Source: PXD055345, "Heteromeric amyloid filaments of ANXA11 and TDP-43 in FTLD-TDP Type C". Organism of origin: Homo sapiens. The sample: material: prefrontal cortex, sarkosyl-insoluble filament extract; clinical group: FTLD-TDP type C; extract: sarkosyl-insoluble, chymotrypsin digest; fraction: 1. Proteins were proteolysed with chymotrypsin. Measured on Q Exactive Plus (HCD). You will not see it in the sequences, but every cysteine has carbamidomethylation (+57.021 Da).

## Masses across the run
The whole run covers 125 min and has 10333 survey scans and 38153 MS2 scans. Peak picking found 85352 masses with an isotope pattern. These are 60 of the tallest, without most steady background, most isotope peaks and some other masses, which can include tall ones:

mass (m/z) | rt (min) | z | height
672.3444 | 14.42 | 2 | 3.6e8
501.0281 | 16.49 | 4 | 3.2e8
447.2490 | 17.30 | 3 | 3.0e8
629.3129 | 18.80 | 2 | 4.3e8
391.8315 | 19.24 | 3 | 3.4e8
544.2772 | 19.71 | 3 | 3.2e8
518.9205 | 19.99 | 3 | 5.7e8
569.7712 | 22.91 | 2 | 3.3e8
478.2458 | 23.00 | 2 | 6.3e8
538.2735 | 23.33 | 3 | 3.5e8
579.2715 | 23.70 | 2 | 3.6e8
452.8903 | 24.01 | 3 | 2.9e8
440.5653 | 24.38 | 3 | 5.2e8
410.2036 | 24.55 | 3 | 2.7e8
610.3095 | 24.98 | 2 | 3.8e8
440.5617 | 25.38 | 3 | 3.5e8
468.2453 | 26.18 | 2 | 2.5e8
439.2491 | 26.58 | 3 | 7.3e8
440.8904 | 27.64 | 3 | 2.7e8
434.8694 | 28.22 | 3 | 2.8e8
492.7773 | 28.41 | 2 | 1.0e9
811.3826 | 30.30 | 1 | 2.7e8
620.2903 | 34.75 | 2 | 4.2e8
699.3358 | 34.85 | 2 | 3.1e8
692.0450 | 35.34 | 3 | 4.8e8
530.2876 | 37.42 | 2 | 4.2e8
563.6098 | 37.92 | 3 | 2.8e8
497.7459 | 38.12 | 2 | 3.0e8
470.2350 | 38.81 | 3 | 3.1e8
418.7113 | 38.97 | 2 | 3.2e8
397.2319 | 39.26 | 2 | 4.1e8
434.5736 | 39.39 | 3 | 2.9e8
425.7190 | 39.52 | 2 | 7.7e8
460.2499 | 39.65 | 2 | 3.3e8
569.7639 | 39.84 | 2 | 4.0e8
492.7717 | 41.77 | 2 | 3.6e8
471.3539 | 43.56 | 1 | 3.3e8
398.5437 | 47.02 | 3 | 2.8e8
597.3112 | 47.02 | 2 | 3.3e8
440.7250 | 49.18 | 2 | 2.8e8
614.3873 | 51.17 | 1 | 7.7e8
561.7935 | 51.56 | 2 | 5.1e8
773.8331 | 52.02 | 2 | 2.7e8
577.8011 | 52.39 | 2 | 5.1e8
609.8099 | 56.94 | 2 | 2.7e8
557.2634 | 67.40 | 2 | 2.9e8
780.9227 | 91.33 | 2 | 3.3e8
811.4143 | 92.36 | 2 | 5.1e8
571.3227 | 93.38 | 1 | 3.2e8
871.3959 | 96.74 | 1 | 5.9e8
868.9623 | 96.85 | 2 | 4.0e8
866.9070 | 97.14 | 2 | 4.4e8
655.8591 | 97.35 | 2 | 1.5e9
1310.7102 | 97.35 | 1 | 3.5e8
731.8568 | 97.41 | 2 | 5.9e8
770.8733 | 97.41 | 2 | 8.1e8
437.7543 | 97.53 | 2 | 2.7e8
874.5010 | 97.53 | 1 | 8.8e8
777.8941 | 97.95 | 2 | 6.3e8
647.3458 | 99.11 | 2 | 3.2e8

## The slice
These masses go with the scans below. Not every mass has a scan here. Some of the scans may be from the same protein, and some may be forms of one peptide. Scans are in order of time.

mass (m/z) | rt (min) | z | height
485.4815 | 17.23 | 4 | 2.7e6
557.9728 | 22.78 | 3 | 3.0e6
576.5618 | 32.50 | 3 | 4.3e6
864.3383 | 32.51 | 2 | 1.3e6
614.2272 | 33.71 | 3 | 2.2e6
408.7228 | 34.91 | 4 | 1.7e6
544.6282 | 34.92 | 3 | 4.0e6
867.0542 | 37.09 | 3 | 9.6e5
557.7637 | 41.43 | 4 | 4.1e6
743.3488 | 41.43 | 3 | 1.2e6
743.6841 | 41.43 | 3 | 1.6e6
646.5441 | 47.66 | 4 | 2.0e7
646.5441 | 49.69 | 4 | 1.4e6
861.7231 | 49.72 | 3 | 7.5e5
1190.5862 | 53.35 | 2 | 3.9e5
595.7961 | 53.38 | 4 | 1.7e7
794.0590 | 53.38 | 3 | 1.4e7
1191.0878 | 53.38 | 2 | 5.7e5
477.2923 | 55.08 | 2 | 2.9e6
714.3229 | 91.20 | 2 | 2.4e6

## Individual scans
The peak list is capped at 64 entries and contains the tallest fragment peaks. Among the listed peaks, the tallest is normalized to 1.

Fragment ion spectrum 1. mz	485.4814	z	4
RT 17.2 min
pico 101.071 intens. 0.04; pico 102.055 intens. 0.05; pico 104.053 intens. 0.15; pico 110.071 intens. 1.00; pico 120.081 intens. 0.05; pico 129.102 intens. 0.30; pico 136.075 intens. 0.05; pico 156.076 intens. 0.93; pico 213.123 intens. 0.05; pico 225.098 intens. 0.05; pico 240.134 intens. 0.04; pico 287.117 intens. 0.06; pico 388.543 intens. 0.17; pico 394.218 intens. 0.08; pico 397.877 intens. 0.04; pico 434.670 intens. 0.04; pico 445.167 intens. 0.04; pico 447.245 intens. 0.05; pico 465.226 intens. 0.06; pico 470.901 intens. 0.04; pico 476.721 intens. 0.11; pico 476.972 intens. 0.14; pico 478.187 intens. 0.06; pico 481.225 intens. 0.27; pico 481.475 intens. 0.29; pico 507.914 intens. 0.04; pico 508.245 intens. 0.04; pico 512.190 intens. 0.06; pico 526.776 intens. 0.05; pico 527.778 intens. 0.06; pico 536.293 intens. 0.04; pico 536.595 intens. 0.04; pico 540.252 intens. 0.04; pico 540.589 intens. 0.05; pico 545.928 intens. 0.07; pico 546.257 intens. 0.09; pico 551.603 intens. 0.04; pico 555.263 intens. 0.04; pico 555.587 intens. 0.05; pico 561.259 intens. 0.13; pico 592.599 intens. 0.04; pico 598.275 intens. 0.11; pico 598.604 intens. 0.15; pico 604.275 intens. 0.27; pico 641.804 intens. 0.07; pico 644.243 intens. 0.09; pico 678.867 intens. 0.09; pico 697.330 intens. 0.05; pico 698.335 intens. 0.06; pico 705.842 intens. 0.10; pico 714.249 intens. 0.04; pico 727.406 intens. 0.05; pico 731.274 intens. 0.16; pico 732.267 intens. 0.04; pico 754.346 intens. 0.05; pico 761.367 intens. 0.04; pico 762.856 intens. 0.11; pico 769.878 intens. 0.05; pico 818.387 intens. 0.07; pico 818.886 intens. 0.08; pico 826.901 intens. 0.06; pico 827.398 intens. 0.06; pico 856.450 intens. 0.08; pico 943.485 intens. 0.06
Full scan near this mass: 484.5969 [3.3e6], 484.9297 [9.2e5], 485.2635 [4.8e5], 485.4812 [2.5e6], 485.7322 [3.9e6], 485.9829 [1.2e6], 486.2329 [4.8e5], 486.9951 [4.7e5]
Ions assigned: 156.076 [y1], 287.117 [y2], 644.243 [y5], 731.274 [y6], 434.670 [y7 2+], 478.187 [y8 2+], 561.259 [y14 3+], 604.275 [y15 3+], 536.293 [b9 2+], 470.901 [b12 3+], 769.878 [b13 2+], 826.901 [b14 2+], 551.603 [b14 3+], 512.190 [y4-NH3], 714.249 [y6-NH3], 240.134 [b2-H2O], 527.778 [b9-NH3 2+], 697.330 [b12-NH3 2+], 761.367 [b13-NH3 2+], 818.387 [b14-NH3 2+], 481.225 [p-NH3 4+], 225.098 [internal SH], 445.167 [internal SDQN], 101.071 [imm. Q], 102.055 [imm. E], 104.053 [imm. M], 110.071 [imm. H], 481.475 [p-NH3 4+ iso1], 818.886 [b14-NH3 2+ iso1], 827.398 [b14 2+ iso1]
Candidate: KEIRSQLESHSDQNMH (secure)
From: Neurofilament medium polypeptide (NEFM, P07197)

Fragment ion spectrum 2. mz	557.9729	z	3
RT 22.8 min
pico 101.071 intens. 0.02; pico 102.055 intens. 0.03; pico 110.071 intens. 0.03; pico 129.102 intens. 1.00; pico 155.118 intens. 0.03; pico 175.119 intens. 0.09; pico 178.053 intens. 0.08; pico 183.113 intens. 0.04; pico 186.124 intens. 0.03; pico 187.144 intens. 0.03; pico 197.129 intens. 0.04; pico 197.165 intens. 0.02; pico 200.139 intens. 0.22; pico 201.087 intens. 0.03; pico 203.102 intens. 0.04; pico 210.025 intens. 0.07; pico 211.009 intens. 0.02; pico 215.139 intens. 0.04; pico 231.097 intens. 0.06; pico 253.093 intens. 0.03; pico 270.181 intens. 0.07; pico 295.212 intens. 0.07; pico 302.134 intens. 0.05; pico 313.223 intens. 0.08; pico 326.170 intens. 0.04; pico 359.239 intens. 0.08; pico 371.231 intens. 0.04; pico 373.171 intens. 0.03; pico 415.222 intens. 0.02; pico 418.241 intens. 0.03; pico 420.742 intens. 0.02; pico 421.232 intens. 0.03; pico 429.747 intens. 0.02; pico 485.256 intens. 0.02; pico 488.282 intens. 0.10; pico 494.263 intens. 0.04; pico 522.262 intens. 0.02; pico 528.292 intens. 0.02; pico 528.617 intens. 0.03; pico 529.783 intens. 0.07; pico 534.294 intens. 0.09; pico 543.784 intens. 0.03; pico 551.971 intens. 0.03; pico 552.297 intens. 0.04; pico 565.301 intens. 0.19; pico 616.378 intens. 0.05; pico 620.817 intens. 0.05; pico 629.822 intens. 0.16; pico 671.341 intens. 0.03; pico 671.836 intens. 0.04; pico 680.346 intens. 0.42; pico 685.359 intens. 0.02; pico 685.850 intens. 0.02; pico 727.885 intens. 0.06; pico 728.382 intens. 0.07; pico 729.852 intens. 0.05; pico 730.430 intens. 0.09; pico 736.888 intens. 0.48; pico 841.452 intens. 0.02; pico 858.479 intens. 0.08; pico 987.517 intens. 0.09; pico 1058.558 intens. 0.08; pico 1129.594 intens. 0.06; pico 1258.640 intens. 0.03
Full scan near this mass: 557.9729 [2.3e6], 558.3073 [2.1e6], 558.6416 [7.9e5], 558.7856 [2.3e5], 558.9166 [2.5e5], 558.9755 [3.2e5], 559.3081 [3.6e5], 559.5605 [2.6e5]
Ions assigned: 175.119 [y1], 359.239 [y3], 488.282 [y4], 616.378 [y5], 858.479 [y7], 429.747 [y7 2+], 987.517 [y8], 494.263 [y8 2+], 1058.558 [y9], 529.783 [y9 2+], 1129.594 [y10], 565.301 [y10 2+], 1258.640 [y11], 629.822 [y11 2+], 680.346 [y12 2+], 736.888 [y13 2+], 534.294 [y14 3+], 200.139 [b2], 313.223 [b3], 841.452 [y7-NH3], 420.742 [y7-H2O 2+], 421.232 [y7-NH3 2+], 485.256 [y8-H2O 2+], 620.817 [y11-H2O 2+], 671.341 [y12-H2O 2+], 671.836 [y12-NH3 2+], 727.885 [y13-H2O 2+], 183.113 [b2-NH3], 295.212 [b3-H2O], 551.971 [p-H2O 3+], 552.297 [p-NH3 3+], 187.144 [internal LT-CO], 197.129 [internal LT-H2O], 201.087 [internal EA], 203.102 [internal TE-CO], 215.139 [internal LT], 231.097 [internal TE], 302.134 [internal TEA], 373.171 [internal TEAA], 101.071 [imm. Q], 102.055 [imm. E], 728.382 [y13-H2O 2+ iso1]
Candidate: AKLTEAAEQNKEAIR (secure)
From: Neurofilament medium polypeptide (NEFM, P07197)

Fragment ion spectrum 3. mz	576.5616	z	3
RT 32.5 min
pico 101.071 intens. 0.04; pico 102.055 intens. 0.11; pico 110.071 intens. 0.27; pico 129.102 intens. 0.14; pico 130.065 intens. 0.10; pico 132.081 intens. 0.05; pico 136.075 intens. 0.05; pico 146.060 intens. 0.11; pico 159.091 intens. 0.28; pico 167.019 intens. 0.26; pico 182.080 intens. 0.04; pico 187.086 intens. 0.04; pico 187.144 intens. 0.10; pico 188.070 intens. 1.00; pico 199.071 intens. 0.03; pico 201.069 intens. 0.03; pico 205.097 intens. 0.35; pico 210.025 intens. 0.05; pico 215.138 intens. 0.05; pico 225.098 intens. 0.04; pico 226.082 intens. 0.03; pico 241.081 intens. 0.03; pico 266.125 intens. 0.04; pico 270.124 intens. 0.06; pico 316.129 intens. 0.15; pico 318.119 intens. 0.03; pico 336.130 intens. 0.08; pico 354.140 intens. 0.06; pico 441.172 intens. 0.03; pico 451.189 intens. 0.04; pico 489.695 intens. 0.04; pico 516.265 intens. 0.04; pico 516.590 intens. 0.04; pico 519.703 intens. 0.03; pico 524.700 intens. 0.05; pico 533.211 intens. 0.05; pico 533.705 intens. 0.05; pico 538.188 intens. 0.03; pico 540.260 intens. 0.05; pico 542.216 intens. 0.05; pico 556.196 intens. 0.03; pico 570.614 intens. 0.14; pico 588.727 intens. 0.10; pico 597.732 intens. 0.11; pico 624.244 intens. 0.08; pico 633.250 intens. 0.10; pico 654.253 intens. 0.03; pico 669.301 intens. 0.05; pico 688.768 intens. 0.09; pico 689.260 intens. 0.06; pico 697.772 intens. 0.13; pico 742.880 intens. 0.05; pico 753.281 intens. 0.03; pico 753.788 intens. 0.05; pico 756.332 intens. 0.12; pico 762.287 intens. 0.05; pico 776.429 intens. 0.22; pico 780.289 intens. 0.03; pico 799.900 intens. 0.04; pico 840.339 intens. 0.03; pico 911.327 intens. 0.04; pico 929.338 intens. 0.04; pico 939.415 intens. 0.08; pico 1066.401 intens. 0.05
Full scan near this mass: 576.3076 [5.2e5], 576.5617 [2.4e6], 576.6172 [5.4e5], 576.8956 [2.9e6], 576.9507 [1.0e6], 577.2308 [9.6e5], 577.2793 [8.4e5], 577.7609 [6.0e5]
Ions assigned: 205.097 [y1], 354.140 [b3], 441.172 [b4], 556.196 [b5], 929.338 [b8], 1066.401 [b9], 533.705 [b9 2+], 597.732 [b10 2+], 633.250 [b11 2+], 697.772 [b12 2+], 762.287 [b13 2+], 187.086 [y1-H2O], 316.129 [y2-H2O], 199.071 [b2-H2O], 336.130 [b3-H2O], 538.188 [b5-H2O], 780.289 [b7-H2O], 911.327 [b8-H2O], 524.700 [b9-H2O 2+], 588.727 [b10-H2O 2+], 624.244 [b11-H2O 2+], 688.768 [b12-H2O 2+], 689.260 [b12-NH3 2+], 753.281 [b13-H2O 2+], 102.055 [a1], 225.098 [internal SH], 266.125 [internal HQ], 101.071 [imm. Q], 110.071 [imm. H], 159.091 [imm. W], 753.788 [b13-H2O 2+ iso1]
Candidate: ESHSDQNMHQAEEW (secure)
From: Neurofilament medium polypeptide (NEFM, P07197)

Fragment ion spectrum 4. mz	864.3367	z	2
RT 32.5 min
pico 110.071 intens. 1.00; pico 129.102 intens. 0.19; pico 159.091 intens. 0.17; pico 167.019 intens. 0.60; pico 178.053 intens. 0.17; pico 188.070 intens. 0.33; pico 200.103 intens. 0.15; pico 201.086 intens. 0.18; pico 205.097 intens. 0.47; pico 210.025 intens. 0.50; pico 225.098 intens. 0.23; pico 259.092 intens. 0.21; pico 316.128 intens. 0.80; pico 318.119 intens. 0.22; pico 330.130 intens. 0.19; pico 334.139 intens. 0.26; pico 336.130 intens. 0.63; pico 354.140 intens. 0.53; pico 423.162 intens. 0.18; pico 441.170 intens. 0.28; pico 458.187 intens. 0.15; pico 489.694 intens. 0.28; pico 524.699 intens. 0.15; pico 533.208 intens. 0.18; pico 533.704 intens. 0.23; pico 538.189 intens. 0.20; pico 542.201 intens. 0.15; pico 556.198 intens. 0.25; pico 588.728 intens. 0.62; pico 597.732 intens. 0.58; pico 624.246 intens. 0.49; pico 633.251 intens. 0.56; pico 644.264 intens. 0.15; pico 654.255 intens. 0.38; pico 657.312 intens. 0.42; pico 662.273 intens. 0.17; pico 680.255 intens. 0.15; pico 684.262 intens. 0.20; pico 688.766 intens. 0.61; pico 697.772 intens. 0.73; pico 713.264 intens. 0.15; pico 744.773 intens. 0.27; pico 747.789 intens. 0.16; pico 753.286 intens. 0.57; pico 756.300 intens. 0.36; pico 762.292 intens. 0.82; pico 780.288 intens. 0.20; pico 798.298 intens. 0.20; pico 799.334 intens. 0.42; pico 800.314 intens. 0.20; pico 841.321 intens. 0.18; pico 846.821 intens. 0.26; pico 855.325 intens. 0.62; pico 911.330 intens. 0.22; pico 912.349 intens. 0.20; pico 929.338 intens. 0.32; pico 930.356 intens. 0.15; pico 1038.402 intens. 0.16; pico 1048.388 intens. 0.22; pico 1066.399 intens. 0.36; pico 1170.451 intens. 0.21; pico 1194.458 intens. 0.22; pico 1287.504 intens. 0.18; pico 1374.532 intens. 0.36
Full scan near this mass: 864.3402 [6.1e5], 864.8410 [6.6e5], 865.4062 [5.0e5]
The same neutral mass as scan 3, at another charge and at about the same time. The peaks in common include that scan's b8, b9, b9 2+, b10 2+, b11 2+, b12 2+, b13 2+ and y1.
Ions assigned: 205.097 [y1], 334.139 [y2], 662.273 [y5], 799.334 [y6], 1287.504 [y10], 1374.532 [y11], 756.300 [y12 2+], 354.140 [b3], 441.170 [b4], 556.198 [b5], 684.262 [b6], 798.298 [b7], 929.338 [b8], 1066.399 [b9], 533.704 [b9 2+], 1194.458 [b10], 597.732 [b10 2+], 633.251 [b11 2+], 697.772 [b12 2+], 762.292 [b13 2+], 316.128 [y2-H2O], 747.789 [y12-NH3 2+], 336.130 [b3-H2O], 423.162 [b4-H2O], 538.189 [b5-H2O], 780.288 [b7-H2O], 911.330 [b8-H2O], 1048.388 [b9-H2O], 524.699 [b9-H2O 2+], 588.728 [b10-H2O 2+], 624.246 [b11-H2O 2+], 688.766 [b12-H2O 2+], 753.286 [b13-H2O 2+], 1038.402 [a9], 855.325 [p-H2O 2+], 200.103 [internal QA], 201.086 [internal AE], 225.098 [internal SH], 259.092 [internal EE], 330.130 [internal AEE], 458.187 [internal QAEE], 110.071 [imm. H], 159.091 [imm. W]
Candidate: ESHSDQNMHQAEEW (secure)
From: Neurofilament medium polypeptide (NEFM, P07197)

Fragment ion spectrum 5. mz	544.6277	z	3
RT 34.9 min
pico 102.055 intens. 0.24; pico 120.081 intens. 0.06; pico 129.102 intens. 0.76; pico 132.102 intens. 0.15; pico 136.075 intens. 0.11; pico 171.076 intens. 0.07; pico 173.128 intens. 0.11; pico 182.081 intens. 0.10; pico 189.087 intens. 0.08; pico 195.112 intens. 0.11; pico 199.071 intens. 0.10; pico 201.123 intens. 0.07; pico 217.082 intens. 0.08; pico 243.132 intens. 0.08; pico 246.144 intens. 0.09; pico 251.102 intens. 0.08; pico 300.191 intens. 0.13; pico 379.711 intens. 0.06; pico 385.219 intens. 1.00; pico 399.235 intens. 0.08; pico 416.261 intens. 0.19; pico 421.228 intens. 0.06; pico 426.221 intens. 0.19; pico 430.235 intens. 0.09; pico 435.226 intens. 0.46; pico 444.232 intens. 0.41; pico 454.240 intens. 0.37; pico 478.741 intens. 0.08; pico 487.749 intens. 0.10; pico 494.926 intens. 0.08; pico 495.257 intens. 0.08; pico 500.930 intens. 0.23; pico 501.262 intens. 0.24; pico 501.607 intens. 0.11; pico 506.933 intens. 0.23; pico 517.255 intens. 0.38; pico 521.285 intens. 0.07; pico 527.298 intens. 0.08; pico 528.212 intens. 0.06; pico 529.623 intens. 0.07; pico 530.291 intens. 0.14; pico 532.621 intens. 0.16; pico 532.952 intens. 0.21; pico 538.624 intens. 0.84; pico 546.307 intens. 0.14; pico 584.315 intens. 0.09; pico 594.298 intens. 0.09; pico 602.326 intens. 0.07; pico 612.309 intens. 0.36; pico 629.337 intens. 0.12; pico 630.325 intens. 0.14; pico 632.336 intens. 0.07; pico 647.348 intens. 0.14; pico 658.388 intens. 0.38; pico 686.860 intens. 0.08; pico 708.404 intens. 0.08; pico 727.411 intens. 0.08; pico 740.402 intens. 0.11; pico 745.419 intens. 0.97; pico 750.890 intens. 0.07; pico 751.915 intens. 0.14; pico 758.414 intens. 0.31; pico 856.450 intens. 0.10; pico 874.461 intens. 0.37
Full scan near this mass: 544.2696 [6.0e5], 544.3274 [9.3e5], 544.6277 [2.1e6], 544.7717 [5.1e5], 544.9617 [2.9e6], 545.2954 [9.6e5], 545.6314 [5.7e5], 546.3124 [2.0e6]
Ions assigned: 132.102 [y1], 416.261 [y3], 658.388 [y5], 745.419 [y6], 874.461 [y7], 708.404 [y12 2+], 751.915 [y13 2+], 217.082 [b2], 630.325 [b6], 758.414 [b7], 379.711 [b7 2+], 444.232 [b8 2+], 487.749 [b9 2+], 686.860 [b12 2+], 750.890 [b13 2+], 243.132 [y2-NH3], 399.235 [y3-NH3], 527.298 [y4-H2O], 727.411 [y6-H2O], 856.450 [y7-H2O], 199.071 [b2-H2O], 454.240 [b4-H2O], 612.309 [b6-H2O], 740.402 [b7-H2O], 435.226 [b8-H2O 2+], 478.741 [b9-H2O 2+], 102.055 [a1], 189.087 [a2], 602.326 [a6], 538.624 [p-H2O 3+], 173.128 [internal SL-CO], 201.123 [internal SL]
Candidate: ESVRGTKESLERQL (secure)
From: Neurofilament medium polypeptide (NEFM, P07197)

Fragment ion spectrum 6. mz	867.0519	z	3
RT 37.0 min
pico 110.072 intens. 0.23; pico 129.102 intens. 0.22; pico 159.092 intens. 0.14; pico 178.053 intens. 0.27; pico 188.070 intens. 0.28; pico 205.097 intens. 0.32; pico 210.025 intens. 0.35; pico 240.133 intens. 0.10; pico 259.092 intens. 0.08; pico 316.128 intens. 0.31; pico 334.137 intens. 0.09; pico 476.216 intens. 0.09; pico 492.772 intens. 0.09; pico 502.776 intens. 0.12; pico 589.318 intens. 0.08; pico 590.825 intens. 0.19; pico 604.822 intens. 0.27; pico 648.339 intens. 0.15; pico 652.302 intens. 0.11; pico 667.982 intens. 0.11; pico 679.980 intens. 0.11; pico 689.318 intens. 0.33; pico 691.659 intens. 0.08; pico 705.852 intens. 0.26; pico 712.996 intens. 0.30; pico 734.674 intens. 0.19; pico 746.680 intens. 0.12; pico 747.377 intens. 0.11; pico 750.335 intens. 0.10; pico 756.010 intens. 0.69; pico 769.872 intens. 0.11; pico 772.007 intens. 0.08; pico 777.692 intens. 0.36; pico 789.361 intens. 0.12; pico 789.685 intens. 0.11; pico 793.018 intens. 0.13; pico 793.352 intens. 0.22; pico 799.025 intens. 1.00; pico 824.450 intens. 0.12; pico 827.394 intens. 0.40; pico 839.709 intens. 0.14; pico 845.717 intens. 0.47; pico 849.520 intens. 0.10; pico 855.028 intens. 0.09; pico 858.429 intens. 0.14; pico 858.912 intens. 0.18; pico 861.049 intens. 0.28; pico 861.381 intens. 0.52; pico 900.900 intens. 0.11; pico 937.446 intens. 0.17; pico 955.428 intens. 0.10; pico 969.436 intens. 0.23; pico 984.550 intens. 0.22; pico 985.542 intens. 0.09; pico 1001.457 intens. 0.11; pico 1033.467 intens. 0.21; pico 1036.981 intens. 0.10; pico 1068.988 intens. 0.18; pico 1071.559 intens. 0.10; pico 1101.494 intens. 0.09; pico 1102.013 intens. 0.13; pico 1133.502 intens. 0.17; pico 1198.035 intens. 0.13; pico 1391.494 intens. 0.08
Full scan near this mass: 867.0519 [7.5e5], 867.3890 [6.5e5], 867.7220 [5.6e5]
Against scan 3, the neutral mass is about 871.47 Da heavier. The peaks in common include that scan's y1. Shifted by that mass, divided by the ion's charge: that scan's b9 2+ to 969.436 (b16 2+ here), b10 2+ to 1033.467 (b17 2+ here), b11 2+ to 1068.988 (b18 2+ here), b12 2+ to 1133.502 (b19 2+ here), b13 2+ to 1198.035 (b20 2+ here).
Ions assigned: 205.097 [y1], 334.137 [y2], 1391.494 [y11], 984.550 [b8], 492.772 [b8 2+], 1071.559 [b9], 604.822 [b10 2+], 648.339 [b11 2+], 705.852 [b12 2+], 769.872 [b13 2+], 827.394 [b14 2+], 900.900 [b15 2+], 969.436 [b16 2+], 1033.467 [b17 2+], 1068.988 [b18 2+], 1133.502 [b19 2+], 1198.035 [b20 2+], 316.128 [y2-H2O], 240.133 [b2-H2O], 845.717 [p-CH4SO 3+], 861.049 [p-H2O 3+], 861.381 [p-NH3 3+], 110.072 [imm. H], 159.092 [imm. W]
Candidate: KEIRSQLESHSDQN(+0.98)M(+15.99)HQAEEW (probable)
From: Neurofilament medium polypeptide (NEFM, P07197)

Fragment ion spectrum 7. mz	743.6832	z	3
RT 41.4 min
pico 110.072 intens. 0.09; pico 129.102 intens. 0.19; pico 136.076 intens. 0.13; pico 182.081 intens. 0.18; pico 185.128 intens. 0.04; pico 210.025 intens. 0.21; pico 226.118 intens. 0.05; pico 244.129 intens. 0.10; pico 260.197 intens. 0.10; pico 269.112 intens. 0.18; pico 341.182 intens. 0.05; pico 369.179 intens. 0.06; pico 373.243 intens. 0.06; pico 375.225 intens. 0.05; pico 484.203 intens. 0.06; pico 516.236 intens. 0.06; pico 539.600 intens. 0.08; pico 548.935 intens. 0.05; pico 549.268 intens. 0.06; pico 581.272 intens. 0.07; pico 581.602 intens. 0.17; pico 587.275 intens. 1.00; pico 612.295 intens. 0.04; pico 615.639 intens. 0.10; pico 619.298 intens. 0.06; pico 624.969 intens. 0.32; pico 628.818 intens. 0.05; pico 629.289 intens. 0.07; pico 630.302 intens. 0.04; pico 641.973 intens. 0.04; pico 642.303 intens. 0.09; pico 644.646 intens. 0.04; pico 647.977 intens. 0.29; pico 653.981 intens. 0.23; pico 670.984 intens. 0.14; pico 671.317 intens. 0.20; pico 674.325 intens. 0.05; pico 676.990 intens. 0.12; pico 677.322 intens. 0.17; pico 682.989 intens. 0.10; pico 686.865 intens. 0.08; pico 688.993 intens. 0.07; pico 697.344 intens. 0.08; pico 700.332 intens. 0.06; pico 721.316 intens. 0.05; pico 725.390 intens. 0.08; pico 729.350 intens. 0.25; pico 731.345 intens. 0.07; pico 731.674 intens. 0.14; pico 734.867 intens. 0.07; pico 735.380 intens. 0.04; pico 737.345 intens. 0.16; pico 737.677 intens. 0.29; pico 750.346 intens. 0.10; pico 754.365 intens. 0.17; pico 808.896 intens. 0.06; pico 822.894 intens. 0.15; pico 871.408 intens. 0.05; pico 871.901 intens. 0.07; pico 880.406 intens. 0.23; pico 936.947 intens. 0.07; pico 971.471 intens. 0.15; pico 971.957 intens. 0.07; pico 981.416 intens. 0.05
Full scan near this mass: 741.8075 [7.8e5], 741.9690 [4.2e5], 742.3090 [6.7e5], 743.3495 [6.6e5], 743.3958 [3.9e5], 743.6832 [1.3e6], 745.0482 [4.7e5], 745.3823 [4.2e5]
Ions assigned: 182.081 [y1], 269.112 [y2], 721.316 [y6], 629.289 [y10 2+], 750.346 [y12 2+], 971.957 [y16 2+], 700.332 [y17 3+], 729.350 [b6], 971.471 [b8], 628.818 [b10 2+], 697.344 [b11 2+], 754.365 [b12 2+], 822.894 [b13 2+], 880.406 [b14 2+], 936.947 [b15 2+], 871.408 [b14-H2O 2+], 871.901 [b14-NH3 2+], 737.345 [p-H2O 3+], 737.677 [p-NH3 3+], 110.072 [imm. H], 136.076 [imm. Y]
Candidate: ERQLSDIEERHNHDLSSY via the M+1 peak (secure)
From: Neurofilament medium polypeptide (NEFM, P07197)

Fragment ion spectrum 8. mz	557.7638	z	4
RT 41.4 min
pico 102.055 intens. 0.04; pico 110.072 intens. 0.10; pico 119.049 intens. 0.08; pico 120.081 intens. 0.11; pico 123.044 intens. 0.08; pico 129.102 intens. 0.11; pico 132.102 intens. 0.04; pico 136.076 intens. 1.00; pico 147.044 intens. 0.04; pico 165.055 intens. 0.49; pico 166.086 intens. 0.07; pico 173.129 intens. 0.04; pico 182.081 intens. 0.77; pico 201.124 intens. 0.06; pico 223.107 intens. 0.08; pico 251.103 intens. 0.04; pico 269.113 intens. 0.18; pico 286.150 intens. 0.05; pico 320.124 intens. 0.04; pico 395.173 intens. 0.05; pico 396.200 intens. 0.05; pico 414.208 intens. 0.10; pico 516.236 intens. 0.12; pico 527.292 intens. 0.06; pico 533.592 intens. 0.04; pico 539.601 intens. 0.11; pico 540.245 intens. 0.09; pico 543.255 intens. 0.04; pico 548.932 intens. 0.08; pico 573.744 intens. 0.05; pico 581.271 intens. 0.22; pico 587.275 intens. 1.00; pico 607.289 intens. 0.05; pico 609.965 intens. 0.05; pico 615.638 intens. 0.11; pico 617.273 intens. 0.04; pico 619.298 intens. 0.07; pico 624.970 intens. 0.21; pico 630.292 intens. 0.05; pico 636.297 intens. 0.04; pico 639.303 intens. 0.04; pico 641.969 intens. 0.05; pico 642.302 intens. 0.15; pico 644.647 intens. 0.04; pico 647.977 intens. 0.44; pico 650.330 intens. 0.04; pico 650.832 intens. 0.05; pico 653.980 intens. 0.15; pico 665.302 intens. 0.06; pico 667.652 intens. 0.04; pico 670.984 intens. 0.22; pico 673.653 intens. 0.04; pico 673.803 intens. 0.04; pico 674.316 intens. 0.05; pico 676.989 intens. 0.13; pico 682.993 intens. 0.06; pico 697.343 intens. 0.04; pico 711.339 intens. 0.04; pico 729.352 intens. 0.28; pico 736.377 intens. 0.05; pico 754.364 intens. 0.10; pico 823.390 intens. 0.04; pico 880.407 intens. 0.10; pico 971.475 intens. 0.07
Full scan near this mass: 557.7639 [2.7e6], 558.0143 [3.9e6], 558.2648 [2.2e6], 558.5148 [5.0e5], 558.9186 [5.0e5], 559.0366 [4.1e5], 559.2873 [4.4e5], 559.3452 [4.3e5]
Ions assigned: 182.081 [y1], 269.113 [y2], 286.150 [b2], 414.208 [b3], 527.292 [b4], 729.352 [b6], 971.475 [b8], 697.343 [b11 2+], 754.364 [b12 2+], 548.932 [b13 3+], 880.407 [b14 2+], 587.275 [b14 3+], 624.970 [b15 3+], 653.980 [b16 3+], 682.993 [b17 3+], 251.103 [y2-H2O], 396.200 [b3-H2O], 711.339 [b6-H2O], 102.055 [a1], 173.129 [internal LS-CO], 201.124 [internal LS], 110.072 [imm. H], 136.076 [imm. Y]
Candidate: ERQLSDIEERHNHDLSSY (secure)
From: Neurofilament medium polypeptide (NEFM, P07197)

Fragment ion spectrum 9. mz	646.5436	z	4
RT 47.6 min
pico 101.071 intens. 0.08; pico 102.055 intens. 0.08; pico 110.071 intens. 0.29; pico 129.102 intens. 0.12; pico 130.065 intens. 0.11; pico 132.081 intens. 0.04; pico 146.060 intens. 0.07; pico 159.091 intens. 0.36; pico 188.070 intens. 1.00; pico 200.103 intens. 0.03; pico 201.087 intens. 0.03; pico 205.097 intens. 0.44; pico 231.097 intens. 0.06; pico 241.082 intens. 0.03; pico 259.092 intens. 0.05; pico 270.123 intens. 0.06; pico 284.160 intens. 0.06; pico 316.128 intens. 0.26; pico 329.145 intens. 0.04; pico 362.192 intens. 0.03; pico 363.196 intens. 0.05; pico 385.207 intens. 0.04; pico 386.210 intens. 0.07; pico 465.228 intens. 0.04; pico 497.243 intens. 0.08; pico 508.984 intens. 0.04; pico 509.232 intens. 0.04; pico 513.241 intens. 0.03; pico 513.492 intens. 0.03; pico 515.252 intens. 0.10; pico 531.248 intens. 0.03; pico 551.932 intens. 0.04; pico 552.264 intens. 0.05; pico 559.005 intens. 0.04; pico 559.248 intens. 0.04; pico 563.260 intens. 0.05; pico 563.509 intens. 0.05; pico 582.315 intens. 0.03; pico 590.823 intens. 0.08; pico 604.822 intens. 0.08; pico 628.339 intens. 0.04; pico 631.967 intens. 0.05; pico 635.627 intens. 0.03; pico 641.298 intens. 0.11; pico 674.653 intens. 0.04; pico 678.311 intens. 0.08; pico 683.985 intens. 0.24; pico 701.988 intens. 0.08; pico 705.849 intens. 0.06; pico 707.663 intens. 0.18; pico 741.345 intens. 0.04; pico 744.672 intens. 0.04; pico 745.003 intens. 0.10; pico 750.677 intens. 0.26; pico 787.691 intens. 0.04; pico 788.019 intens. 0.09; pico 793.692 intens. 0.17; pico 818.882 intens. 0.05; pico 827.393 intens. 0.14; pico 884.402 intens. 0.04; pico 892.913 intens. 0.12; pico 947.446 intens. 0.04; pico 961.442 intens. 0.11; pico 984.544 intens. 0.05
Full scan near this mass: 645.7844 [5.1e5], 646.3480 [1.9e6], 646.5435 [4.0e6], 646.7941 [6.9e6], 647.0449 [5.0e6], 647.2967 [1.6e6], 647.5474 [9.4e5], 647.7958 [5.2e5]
Relative to scan 6, the neutral mass is about 15.99 Da lighter. The peaks in common include that scan's b8, b10 2+, b12 2+, b14 2+ and y1. Moved by the same mass, divided by the ion's charge: that scan's b15 2+ to 892.913, b16 2+ to 961.442.
Ions assigned: 205.097 [y1], 984.544 [b8], 604.822 [b10 2+], 705.849 [b12 2+], 827.393 [b14 2+], 551.932 [b14 3+], 892.913 [b15 2+], 961.442 [b16 2+], 641.298 [b16 3+], 683.985 [b17 3+], 707.663 [b18 3+], 750.677 [b19 3+], 793.692 [b20 3+], 316.128 [y2-H2O], 363.196 [b6-NH3 2+], 818.882 [b14-NH3 2+], 884.402 [b15-NH3 2+], 200.103 [internal QA], 201.087 [internal AE], 231.097 [internal EE-CO], 241.082 [internal EE-H2O], 259.092 [internal EE], 329.145 [internal QAE], 101.071 [imm. Q], 102.055 [imm. E], 110.071 [imm. H], 159.091 [imm. W], 552.264 [b14 3+ iso1]
Candidate: KEIRSQLESHSDQN(+0.98)MHQAEEW (favoured); else KEIRSQLESHSDQ(+0.98)NMHQAEEW (outside chance)
From: Neurofilament medium polypeptide (NEFM, P07197)

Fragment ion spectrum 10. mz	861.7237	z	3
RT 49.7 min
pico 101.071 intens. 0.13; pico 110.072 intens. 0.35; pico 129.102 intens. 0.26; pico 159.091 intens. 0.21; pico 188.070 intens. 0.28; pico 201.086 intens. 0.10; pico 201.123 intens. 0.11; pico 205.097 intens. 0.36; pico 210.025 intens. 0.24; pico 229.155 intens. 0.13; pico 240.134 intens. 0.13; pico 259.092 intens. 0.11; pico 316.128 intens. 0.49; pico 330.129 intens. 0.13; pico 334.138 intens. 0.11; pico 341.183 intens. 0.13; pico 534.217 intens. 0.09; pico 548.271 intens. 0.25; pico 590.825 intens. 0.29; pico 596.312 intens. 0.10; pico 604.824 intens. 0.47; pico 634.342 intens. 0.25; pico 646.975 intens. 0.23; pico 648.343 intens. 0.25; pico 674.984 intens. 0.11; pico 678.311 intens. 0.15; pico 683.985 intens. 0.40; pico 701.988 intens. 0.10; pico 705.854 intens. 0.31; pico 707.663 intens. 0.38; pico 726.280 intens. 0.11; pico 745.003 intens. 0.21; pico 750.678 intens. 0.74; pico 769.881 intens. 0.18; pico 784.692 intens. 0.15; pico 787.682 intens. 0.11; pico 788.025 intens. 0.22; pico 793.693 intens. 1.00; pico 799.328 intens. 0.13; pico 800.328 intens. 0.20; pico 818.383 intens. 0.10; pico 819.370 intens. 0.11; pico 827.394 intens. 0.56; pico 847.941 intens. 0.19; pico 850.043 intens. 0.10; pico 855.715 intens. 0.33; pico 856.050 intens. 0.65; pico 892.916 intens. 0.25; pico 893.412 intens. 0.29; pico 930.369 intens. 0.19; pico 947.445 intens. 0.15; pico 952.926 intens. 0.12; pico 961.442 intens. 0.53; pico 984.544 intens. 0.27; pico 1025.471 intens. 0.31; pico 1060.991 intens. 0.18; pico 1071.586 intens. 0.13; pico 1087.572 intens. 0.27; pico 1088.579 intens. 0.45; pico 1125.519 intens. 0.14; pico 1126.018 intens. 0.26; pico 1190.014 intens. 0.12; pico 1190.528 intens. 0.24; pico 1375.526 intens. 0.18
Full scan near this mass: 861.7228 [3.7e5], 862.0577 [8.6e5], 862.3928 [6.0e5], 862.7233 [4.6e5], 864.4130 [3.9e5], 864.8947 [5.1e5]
Compared with scan 6, the neutral mass is about 15.98 Da lighter. Recurring here: that scan's b8, b10 2+, b11 2+, b12 2+, b13 2+, b14 2+, y1 and y2. Moved by the same mass, divided by the ion's charge: that scan's b15 2+ to 892.916, b16 2+ to 961.442, b17 2+ to 1025.471, b18 2+ to 1060.991, b19 2+ to 1125.519.
Ions assigned: 205.097 [y1], 334.138 [y2], 534.217 [y4], 799.328 [y6], 930.369 [y7], 1375.526 [y11], 984.544 [b8], 1071.586 [b9], 604.824 [b10 2+], 648.343 [b11 2+], 705.854 [b12 2+], 769.881 [b13 2+], 827.394 [b14 2+], 892.916 [b15 2+], 961.442 [b16 2+], 1025.471 [b17 2+], 1060.991 [b18 2+], 1125.519 [b19 2+], 1190.014 [b20 2+], 316.128 [y2-H2O], 240.134 [b2-H2O], 596.312 [b10-NH3 2+], 818.383 [b14-H2O 2+], 952.926 [b16-NH3 2+], 855.715 [p-H2O 3+], 856.050 [p-NH3 3+], 201.086 [internal AE], 259.092 [internal EE], 330.129 [internal AEE], 101.071 [imm. Q], 110.072 [imm. H], 159.091 [imm. W], 893.412 [b15 2+ iso1], 1126.018 [b19 2+ iso1]
Candidate: KEIRSQLESHSDQN(+0.98)MHQAEEW (secure)
From: Neurofilament medium polypeptide (NEFM, P07197)

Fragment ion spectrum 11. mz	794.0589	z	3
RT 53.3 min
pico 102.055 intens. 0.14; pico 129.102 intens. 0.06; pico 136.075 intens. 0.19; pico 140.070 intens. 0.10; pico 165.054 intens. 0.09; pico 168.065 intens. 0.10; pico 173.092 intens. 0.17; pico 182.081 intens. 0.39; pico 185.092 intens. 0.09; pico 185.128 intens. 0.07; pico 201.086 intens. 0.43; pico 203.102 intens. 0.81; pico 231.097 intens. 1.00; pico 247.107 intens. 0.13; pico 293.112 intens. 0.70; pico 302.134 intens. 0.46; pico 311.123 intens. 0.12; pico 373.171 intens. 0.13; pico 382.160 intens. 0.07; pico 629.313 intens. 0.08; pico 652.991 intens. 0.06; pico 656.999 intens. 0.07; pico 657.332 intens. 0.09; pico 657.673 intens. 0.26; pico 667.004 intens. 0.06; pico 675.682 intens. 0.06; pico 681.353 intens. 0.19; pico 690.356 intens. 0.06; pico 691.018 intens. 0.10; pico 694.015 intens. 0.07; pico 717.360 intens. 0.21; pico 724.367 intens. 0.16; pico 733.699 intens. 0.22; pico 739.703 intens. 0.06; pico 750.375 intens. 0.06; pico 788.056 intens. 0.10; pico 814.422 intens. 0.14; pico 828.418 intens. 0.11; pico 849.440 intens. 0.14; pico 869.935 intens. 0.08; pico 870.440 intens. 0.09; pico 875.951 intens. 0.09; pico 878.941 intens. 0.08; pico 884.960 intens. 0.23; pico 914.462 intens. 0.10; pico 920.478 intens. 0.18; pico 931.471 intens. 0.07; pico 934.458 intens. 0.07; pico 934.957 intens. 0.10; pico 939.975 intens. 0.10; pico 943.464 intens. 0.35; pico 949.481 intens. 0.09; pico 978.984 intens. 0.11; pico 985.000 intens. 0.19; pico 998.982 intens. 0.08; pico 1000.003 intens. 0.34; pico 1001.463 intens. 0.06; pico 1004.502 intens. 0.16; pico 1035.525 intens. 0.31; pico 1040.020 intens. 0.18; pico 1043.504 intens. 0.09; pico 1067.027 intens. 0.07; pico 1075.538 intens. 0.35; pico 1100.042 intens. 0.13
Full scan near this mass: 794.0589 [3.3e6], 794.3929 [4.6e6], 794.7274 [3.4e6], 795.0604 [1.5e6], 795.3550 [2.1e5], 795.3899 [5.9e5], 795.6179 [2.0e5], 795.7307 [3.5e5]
Ions assigned: 182.081 [y1], 311.123 [y2], 382.160 [y3], 690.356 [y12 2+], 875.951 [y15 2+], 939.975 [y16 2+], 1004.502 [y17 2+], 1040.020 [y18 2+], 1075.538 [y19 2+], 717.360 [y19 3+], 231.097 [b2], 302.134 [b3], 373.171 [b4], 750.375 [b14 2+], 814.422 [b15 2+], 878.941 [b16 2+], 943.464 [b17 2+], 1000.003 [b18 2+], 1035.525 [b19 2+], 1100.042 [b20 2+], 293.112 [y2-H2O], 934.458 [y8-H2O], 681.353 [y12-H2O 2+], 931.471 [y16-NH3 2+], 1067.027 [y19-NH3 2+], 869.935 [b16-H2O 2+], 934.957 [b17-NH3 2+], 203.102 [a2], 788.056 [p-H2O 3+], 173.092 [internal EA-CO], 185.128 [internal AI], 201.086 [internal EA], 102.055 [imm. E], 136.075 [imm. Y], 870.440 [b16-H2O 2+ iso1]
Candidate: TEAAEQNKEAIRSAKEEIAEY (secure)
From: Neurofilament medium polypeptide (NEFM, P07197)

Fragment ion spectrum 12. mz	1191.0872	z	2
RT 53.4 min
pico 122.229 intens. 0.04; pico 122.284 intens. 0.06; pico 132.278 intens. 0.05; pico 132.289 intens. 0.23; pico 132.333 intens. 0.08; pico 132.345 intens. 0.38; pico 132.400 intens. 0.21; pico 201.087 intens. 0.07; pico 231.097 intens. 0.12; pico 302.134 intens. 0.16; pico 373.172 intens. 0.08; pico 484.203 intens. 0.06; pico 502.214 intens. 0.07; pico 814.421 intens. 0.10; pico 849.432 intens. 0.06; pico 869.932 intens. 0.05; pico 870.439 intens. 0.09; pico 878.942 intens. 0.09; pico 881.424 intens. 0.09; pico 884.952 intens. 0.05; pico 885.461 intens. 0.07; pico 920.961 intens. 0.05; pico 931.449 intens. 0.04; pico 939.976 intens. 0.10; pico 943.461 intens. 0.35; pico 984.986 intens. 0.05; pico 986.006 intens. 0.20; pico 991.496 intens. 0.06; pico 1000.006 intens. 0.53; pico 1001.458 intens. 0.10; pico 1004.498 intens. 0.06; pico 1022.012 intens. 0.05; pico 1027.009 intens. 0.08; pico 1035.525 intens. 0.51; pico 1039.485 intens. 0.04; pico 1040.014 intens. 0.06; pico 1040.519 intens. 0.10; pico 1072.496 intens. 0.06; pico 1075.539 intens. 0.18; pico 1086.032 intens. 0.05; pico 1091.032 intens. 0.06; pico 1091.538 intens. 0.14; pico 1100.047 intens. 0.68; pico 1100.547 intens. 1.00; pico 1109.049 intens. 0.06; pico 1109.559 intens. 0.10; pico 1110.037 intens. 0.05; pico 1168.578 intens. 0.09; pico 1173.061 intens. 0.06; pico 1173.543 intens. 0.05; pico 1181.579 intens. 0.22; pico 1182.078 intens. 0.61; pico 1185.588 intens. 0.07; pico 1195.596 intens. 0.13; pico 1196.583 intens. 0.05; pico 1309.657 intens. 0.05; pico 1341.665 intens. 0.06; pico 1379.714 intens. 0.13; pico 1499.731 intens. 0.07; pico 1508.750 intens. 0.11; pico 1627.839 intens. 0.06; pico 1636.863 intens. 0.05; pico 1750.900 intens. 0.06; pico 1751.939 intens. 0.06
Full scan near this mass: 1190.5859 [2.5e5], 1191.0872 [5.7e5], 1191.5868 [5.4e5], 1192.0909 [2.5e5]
Ions assigned: 881.424 [y7], 1039.485 [y9], 1195.596 [y10], 1379.714 [y12], 1508.750 [y13], 1636.863 [y14], 1750.900 [y15], 939.976 [y16 2+], 1004.498 [y17 2+], 1040.014 [y18 2+], 1075.539 [y19 2+], 231.097 [b2], 302.134 [b3], 373.172 [b4], 502.214 [b5], 1001.458 [b9], 1072.496 [b10], 1185.588 [b11], 1341.665 [b12], 1499.731 [b14], 1627.839 [b15], 814.421 [b15 2+], 878.942 [b16 2+], 943.461 [b17 2+], 1000.006 [b18 2+], 1035.525 [b19 2+], 1100.047 [b20 2+], 484.203 [b5-H2O], 869.932 [b16-H2O 2+], 870.439 [b16-NH3 2+], 991.496 [b18-NH3 2+], 1027.009 [b19-NH3 2+], 1091.032 [b20-H2O 2+], 1091.538 [b20-NH3 2+], 1181.579 [p-H2O 2+], 1182.078 [p-NH3 2+], 201.087 [internal EA], 1040.519 [y18 2+ iso1], 1100.547 [b20 2+ iso1]
Candidate: TEAAEQNKEAIRSAKEEIAEY via the M+1 peak (secure)
From: Neurofilament medium polypeptide (NEFM, P07197)

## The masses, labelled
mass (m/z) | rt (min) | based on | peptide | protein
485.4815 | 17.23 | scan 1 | KEIRSQLESHSDQNMH | NEFM
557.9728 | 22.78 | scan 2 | AKLTEAAEQNKEAIR | NEFM
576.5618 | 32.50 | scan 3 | ESHSDQNMHQAEEW | NEFM
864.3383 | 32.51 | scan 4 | ESHSDQNMHQAEEW | NEFM
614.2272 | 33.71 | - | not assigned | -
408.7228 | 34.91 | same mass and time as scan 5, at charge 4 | ESVRGTKESLERQL | NEFM
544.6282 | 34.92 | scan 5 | ESVRGTKESLERQL | NEFM
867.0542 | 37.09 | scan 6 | KEIRSQLESHSDQN(+0.98)M(+15.99)HQAEEW | NEFM
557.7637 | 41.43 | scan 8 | ERQLSDIEERHNHDLSSY | NEFM
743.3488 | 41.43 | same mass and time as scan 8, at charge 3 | ERQLSDIEERHNHDLSSY | NEFM
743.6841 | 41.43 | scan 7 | ERQLSDIEERHNHDLSSY via the M+1 peak | NEFM
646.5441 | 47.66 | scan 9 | KEIRSQLESHSDQN(+0.98)MHQAEEW (site uncertain) | NEFM
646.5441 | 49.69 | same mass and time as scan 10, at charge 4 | KEIRSQLESHSDQN(+0.98)MHQAEEW | NEFM
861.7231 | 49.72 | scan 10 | KEIRSQLESHSDQN(+0.98)MHQAEEW | NEFM
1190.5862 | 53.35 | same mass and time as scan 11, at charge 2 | TEAAEQNKEAIRSAKEEIAEY | NEFM
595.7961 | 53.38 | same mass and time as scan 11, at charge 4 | TEAAEQNKEAIRSAKEEIAEY | NEFM
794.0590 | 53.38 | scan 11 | TEAAEQNKEAIRSAKEEIAEY | NEFM
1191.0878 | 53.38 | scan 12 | TEAAEQNKEAIRSAKEEIAEY via the M+1 peak | NEFM
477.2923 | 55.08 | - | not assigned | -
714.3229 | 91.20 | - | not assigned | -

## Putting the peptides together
- Scans 1, 2, 3, 4, 5, 6, 7, 8, 9, 10, 11 and 12: 7 peptides of Neurofilament medium polypeptide (NEFM, P07197). These scans cover residues 271-291, 297-320 and 332-359 of its 916 residues.